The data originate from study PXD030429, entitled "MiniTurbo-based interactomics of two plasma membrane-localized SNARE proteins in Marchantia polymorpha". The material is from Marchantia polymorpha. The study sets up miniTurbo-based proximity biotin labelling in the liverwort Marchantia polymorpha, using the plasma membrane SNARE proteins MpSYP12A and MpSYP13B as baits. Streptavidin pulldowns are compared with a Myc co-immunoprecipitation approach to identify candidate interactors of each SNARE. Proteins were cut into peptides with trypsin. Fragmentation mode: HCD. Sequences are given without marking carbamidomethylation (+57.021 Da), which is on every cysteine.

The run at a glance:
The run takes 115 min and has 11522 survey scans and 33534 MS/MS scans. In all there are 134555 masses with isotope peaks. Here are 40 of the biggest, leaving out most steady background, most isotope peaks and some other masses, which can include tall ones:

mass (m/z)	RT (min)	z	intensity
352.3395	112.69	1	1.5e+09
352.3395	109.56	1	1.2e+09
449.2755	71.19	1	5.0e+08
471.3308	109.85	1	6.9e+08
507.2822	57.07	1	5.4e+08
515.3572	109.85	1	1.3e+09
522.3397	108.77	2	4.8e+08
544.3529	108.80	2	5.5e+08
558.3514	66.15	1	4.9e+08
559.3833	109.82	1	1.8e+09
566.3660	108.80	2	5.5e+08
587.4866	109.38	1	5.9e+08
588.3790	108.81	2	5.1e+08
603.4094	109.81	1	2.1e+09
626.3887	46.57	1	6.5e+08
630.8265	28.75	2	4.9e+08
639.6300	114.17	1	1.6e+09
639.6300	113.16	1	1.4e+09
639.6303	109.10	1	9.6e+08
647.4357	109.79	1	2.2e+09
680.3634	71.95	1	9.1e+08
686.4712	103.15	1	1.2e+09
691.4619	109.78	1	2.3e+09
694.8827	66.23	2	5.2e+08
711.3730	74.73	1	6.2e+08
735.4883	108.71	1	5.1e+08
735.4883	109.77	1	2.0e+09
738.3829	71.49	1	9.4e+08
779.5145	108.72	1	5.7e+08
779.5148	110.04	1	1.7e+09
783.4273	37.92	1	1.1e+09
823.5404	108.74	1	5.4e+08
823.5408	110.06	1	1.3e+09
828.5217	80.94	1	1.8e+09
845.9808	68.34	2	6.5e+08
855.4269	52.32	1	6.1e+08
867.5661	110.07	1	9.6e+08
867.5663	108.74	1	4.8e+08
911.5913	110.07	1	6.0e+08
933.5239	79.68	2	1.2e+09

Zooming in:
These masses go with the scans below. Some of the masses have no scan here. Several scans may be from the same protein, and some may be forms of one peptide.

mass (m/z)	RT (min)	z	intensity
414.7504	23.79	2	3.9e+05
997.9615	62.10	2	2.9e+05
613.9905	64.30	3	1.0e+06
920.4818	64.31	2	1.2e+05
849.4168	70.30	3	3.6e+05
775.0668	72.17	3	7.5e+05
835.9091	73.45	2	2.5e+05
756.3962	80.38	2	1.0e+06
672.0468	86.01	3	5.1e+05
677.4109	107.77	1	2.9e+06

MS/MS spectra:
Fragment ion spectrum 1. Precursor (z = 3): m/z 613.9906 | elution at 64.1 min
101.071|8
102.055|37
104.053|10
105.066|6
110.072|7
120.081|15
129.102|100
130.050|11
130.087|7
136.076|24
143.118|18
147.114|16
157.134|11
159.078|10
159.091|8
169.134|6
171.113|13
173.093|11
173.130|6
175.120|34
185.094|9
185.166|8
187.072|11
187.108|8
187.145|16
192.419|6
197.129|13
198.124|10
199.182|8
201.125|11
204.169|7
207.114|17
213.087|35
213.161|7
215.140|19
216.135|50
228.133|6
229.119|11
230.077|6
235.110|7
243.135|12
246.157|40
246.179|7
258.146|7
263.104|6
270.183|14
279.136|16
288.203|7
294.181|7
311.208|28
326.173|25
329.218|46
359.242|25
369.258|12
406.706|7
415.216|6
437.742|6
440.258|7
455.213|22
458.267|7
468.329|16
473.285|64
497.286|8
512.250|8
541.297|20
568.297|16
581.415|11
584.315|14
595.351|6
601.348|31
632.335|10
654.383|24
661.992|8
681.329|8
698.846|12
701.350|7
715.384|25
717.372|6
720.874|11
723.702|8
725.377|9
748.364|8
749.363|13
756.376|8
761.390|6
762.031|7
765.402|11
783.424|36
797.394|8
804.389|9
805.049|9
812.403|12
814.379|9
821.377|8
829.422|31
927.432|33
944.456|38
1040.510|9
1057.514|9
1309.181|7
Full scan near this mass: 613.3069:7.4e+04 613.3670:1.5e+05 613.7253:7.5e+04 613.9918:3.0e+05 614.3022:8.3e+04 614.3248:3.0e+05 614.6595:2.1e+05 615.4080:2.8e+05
Matches:
1. SKLPDIEIDNNQNLAR, 99%
Assigned peaks: imm Q at 101.071, imm E at 102.055, y1 at 175.120, internal-PD-CO at 185.094, b2-H2O at 198.124, internal-DI-CO at 201.125, internal-PD at 213.087, internal-IE-CO at 215.140, b2 at 216.135, internal-NL at 228.133, internal-DI at 229.119, internal-DN at 230.077, internal-IE at 243.135, y2 at 246.157, b3-H2O at 311.208, internal-LPD at 326.173, b3 at 329.218, y3 at 359.242, y7-NH3 2+ at 406.706, y7 2+ at 415.216, internal-PDIE at 455.213, y4 at 473.285, b5 at 541.297, internal-PDIEI at 568.297, y5-NH3 at 584.315, y5 at 601.348, b6 at 654.383, y12-H2O 2+ at 698.846, y6 at 715.384, y13 2+ at 756.376, b7 at 783.424, y7-NH3 at 812.403, y7 at 829.422, y8-NH3 at 927.432, y8 at 944.456, y9-NH3 at 1040.510

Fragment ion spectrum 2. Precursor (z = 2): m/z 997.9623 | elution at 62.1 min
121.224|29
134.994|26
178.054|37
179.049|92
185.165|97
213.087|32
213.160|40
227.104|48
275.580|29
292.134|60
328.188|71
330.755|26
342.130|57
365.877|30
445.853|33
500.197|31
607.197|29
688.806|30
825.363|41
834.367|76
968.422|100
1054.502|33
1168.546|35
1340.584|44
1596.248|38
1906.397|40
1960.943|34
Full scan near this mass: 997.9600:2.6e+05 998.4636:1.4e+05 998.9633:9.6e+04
Matches:
1. IVDPETGDSLPHGQAGEIC, 90%
Assigned peaks: y1 at 179.049, a2 at 185.165, internal-DP at 213.087, b2 at 213.160, internal-PE at 227.104, y2 at 292.134, b3 at 328.188, internal-DPE at 342.130, internal-PETGD at 500.197, y16-H2O 2+ at 825.363, y16 2+ at 834.367, y9 at 968.422, y11 at 1168.546, y13 at 1340.584

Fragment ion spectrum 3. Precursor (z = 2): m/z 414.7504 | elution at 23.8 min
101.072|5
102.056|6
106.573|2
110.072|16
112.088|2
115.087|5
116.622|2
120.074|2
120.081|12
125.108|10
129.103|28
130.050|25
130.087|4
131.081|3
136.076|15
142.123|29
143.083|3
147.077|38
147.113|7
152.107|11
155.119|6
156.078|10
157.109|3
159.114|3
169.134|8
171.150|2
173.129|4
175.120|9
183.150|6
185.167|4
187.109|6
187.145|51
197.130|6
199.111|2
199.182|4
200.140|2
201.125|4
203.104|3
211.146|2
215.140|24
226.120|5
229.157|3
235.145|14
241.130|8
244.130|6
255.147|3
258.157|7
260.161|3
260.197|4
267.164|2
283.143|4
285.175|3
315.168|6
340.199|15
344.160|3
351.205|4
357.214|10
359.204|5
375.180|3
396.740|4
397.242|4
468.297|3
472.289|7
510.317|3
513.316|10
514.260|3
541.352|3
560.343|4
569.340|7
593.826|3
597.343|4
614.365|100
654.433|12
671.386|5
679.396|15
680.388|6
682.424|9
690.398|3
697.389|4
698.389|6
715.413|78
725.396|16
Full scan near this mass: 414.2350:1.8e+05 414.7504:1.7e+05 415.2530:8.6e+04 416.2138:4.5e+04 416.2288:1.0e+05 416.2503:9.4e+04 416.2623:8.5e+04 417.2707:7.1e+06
Matches:
1. LTTRPIQ, 99%
Assigned peaks: imm Q at 101.072, imm R-NH3 at 112.088, y1-NH3 at 130.050, y1 at 147.077, internal-PI-CO at 183.150, a2 at 187.145, b2-H2O at 197.130, internal-TT at 203.104, internal-PI at 211.146, b2 at 215.140, internal-TR at 258.157, y2 at 260.161, b5 2+ at 285.175, y3 at 357.214, internal-TTR at 359.204, internal-TRPI at 468.297, b4 at 472.289, y4 at 513.316, b5 at 569.340, y5-NH3 at 597.343, y5 at 614.365, a6 at 654.433, b6 at 682.424, y6-NH3 at 698.389, y6 at 715.413

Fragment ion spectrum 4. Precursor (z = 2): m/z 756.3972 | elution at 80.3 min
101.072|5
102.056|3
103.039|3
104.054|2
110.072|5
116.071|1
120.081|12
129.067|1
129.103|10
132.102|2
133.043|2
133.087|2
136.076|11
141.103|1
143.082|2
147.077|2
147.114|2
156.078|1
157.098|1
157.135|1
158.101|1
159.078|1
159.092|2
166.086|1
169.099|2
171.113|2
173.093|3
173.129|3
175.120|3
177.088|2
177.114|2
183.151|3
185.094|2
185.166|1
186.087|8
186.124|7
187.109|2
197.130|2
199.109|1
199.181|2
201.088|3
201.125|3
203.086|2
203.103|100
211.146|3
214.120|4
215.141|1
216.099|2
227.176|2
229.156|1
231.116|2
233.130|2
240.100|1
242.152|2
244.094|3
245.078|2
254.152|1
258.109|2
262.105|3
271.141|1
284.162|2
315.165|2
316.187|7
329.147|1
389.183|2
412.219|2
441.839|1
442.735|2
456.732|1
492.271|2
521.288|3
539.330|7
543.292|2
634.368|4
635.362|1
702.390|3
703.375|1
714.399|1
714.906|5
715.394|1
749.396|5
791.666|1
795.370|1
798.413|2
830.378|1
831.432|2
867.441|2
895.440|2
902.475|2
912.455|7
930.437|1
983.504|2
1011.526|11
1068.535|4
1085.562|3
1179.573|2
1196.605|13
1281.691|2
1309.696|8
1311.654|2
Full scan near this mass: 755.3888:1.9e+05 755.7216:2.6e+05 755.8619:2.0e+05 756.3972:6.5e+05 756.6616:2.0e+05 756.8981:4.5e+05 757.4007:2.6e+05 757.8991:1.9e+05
Matches:
1. NVGLHLDYVGQLPS, 99%
Assigned peaks: imm Q at 101.072, imm H at 110.072, internal-VG-CO at 129.103, imm Y at 136.076, internal-VG at 157.098, internal-GL at 171.113, internal-LP-CO at 183.151, y2-H2O at 185.094, internal-GQ at 186.087, a2 at 186.124, y2 at 203.103, internal-LP at 211.146, b2 at 214.120, internal-QL at 242.152, b3 at 271.141, y3 at 316.187, b8 2+ at 456.732, b5 at 521.288, b6 at 634.368, b7 at 749.396, b8-NH3 at 895.440, b8 at 912.455, b9 at 1011.526, b10 at 1068.535, b11-NH3 at 1179.573, b11 at 1196.605, a12 at 1281.691, b12 at 1309.696

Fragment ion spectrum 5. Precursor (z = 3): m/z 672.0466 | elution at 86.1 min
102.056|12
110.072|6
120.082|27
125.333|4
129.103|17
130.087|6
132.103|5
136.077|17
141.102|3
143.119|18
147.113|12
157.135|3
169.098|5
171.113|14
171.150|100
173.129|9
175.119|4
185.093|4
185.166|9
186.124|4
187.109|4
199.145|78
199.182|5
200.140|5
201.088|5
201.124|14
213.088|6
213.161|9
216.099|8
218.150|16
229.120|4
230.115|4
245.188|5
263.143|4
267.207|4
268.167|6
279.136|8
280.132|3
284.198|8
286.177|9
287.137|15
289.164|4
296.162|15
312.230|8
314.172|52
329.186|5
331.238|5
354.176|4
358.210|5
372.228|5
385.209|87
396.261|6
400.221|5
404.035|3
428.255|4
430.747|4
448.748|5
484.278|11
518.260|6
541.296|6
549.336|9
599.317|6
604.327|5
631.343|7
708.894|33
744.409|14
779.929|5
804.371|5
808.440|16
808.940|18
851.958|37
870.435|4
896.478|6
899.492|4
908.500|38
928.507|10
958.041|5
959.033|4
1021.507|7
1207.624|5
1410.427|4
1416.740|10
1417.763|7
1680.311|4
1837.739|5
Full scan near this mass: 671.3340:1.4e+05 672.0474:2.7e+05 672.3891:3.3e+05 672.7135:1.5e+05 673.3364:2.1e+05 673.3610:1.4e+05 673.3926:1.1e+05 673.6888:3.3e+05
Matches:
1. VVLSGAAPLGKDLEDAFIAK, 99%
Assigned peaks: imm E at 102.056, imm F at 120.082, y1-H2O at 129.103, y1-NH3 at 130.087, internal-AP-CO at 141.102, internal-LG-CO at 143.119, y1 at 147.113, internal-AP at 169.098, internal-LG at 171.113, a2 at 171.150, internal-VL-CO at 185.166, internal-GK at 186.124, b2 at 199.145, y2-H2O at 200.140, y2-NH3 at 201.124, internal-VL at 213.161, internal-SGA at 216.099, y2 at 218.150, internal-DL at 229.120, internal-PLG at 268.167, internal-SGAA at 287.137, b3 at 312.230, y3 at 331.238, internal-PLGK at 396.261, y5 at 549.336, y13 2+ at 708.894, y14 2+ at 744.409, y15 2+ at 779.929, y16 2+ at 808.440, y16 2+ isotope at 808.940, y17 2+ at 851.958, y18-H2O 2+ at 899.492, y18 2+ at 908.500, y19 2+ at 958.041

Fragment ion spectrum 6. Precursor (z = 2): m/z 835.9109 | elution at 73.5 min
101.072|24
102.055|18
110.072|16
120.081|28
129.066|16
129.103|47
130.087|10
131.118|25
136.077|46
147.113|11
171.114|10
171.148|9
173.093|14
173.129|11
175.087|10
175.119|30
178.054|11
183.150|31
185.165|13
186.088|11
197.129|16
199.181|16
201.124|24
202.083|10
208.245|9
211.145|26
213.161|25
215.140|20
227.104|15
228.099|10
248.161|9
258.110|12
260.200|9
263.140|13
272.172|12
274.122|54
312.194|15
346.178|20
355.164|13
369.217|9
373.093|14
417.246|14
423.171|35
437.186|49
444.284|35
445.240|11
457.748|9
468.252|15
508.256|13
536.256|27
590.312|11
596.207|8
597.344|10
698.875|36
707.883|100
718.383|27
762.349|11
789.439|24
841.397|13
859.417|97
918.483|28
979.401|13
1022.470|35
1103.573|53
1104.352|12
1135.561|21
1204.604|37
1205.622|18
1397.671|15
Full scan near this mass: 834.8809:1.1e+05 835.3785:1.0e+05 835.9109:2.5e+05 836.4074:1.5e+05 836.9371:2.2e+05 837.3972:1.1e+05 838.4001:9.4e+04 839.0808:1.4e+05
Matches:
1. ICYVLYPGDASVEGK, 99%
Assigned peaks: imm E at 102.055, y1-H2O at 129.103, y1-NH3 at 130.087, imm Y at 136.077, y1 at 147.113, b2 at 274.122, internal-CYV at 423.171, b3 at 437.186, a4 at 508.256, b4 at 536.256, y6 at 590.312, y9-H2O at 841.397, y9 at 859.417, y10 at 1022.470, y11 at 1135.561
Looks chimeric with: AGEPLTGQEATSLLER, 2+, precursor 836.44. Ions: b2 at 129.066, y1 at 175.119, b3 at 258.110, y3 at 417.246, y8 at 918.483, y10 at 1103.573

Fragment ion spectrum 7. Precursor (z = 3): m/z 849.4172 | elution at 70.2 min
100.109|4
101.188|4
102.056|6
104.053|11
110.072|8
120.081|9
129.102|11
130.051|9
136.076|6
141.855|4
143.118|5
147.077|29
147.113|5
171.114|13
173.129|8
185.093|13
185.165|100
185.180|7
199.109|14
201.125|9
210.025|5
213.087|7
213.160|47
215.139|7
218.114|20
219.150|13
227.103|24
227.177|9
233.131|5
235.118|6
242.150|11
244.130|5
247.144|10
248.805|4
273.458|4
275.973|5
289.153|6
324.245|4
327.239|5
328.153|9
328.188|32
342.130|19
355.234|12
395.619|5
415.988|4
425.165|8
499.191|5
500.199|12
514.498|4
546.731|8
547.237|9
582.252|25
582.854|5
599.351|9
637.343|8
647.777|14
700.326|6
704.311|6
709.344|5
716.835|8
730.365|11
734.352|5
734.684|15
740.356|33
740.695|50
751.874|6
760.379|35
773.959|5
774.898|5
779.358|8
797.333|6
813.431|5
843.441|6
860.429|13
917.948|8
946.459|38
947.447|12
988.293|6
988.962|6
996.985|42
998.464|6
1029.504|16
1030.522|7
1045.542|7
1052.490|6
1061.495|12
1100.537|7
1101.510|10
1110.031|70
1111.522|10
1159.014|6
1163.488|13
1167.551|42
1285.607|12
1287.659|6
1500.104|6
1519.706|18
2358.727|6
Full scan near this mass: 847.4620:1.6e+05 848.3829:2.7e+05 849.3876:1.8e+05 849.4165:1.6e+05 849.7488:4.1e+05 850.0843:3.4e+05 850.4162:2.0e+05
Relative to scan 2, the neutral mass is about 551.32 Da heavier. Recurring here: scan 2's b2 and b3. Moved by the same mass, divided by the ion's charge: scan 2's y1 to 730.365 (y6 here), y2 to 843.441 (y7 here), y16 2+ to 1110.031 (y21 2+ here).
Matches:
1. IVDPETGDSLPHGQAGEICIRGPQ, 99%
Assigned peaks: imm E at 102.056, imm H at 110.072, y1-NH3 at 130.051, y1 at 147.077, internal-SL-CO at 173.129, internal-DP-CO at 185.093, a2 at 185.165, internal-SL at 201.125, internal-DP at 213.087, b2 at 213.160, y2-NH3 at 227.103, internal-PH at 235.118, y2 at 244.130, internal-PET at 328.153, b3 at 328.188, internal-DPE at 342.130, internal-PETGD at 500.199, y6 at 730.365, y21 3+ at 740.356, y21 3+ isotope at 740.695, y14-NH3 2+ at 751.874, y14 2+ at 760.379, b16-NH3 2+ at 779.358, y7 at 843.441, y16 2+ at 860.429, y17 2+ at 917.948, y18 2+ at 946.459, b19 2+ at 988.962, y19 2+ at 996.985, y9 at 1029.504, y20-H2O 2+ at 1052.490, y20 2+ at 1061.495, y10 at 1100.537, y21-NH3 2+ at 1101.510, y21 2+ at 1110.031, y22-NH3 2+ at 1159.014, y22 2+ at 1167.551

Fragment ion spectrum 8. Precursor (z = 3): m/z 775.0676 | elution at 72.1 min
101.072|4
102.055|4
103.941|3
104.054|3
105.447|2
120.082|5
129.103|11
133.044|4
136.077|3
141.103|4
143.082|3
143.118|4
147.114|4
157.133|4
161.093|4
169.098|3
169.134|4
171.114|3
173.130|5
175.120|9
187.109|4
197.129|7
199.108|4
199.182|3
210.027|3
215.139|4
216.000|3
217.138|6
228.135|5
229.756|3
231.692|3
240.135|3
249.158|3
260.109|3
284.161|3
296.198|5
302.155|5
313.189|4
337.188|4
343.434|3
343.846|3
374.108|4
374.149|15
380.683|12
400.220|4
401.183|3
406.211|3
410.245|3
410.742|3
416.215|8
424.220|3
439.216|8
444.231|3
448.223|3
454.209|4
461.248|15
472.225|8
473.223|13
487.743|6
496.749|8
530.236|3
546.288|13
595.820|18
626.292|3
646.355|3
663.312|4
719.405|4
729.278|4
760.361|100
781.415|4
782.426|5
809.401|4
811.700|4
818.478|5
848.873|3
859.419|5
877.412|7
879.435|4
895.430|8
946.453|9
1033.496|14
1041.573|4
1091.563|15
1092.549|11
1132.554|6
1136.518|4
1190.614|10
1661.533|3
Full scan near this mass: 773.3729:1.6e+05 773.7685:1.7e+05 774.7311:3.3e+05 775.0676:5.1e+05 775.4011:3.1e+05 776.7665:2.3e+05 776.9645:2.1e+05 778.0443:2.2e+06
Matches:
1. APTMAPPAASPVVVSSVPSDGQTR isolated at M+1, 99%
Assigned peaks: imm Q at 101.072, imm M at 104.054, a2 at 141.103, internal-AA at 143.082, b2 at 169.098, internal-PV-CO at 169.134, internal-PT-CO at 171.114, y1 at 175.120, internal-VS at 187.109, internal-PV at 197.129, internal-PT at 199.108, internal-PAA at 240.135, internal-SPV at 284.161, internal-PVV at 296.198, internal-APPA at 337.188, y7 2+ at 380.683, b4 at 401.183, internal-PPAAS at 424.220, a5 at 444.231, b5-H2O at 454.209, y4 at 461.248, b5 at 472.225, y6 at 663.312, y7 at 760.361, y8 at 859.419, b10-H2O at 877.412, b10 at 895.430, y9 at 946.453, y10 at 1033.496, b12 at 1091.563, y11 at 1132.554, b13 at 1190.614

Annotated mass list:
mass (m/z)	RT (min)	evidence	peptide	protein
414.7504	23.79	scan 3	LTTRPIQ	Uncharacterized protein (A0A176W7N7)
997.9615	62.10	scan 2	IVDPETGDSLPHGQAGEIC	4-coumarate--CoA ligase (A0A176VST6)
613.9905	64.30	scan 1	SKLPDIEIDNNQNLAR	4-coumarate--CoA ligase (A0A176VST6)
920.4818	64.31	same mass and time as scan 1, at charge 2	SKLPDIEIDNNQNLAR	4-coumarate--CoA ligase (A0A176VST6)
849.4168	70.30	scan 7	IVDPETGDSLPHGQAGEICIRGPQ	4-coumarate--CoA ligase (A0A176VST6)
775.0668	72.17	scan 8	APTMAPPAASPVVVSSVPSDGQTR isolated at M+1	4-coumarate--CoA ligase (A0A176VST6)
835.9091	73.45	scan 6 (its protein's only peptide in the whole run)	ICYVLYPGDASVEGK	Alpha-1,4 glucan phosphorylase (A0A176WM91) (rests on one peptide)
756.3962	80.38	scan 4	NVGLHLDYVGQLPS	Uncharacterized protein (A0A176W7N7)
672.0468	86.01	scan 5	VVLSGAAPLGKDLEDAFIAK	4-coumarate--CoA ligase (A0A176VST6)
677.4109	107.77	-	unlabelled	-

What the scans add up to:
- Scans 1, 2, 5, 7 and 8: 5 peptides of 4-coumarate--CoA ligase (AXG93_1953s1040, A0A176VST6). These scans cover residues 2-25, 31-46, 317-336 and 384-407 of its 549 residues.
- Scans 3 and 4: 2 peptides of Uncharacterized protein (AXG93_1626s1070, A0A176W7N7). These scans cover residues 41-54 and 65-71 of its 393 residues.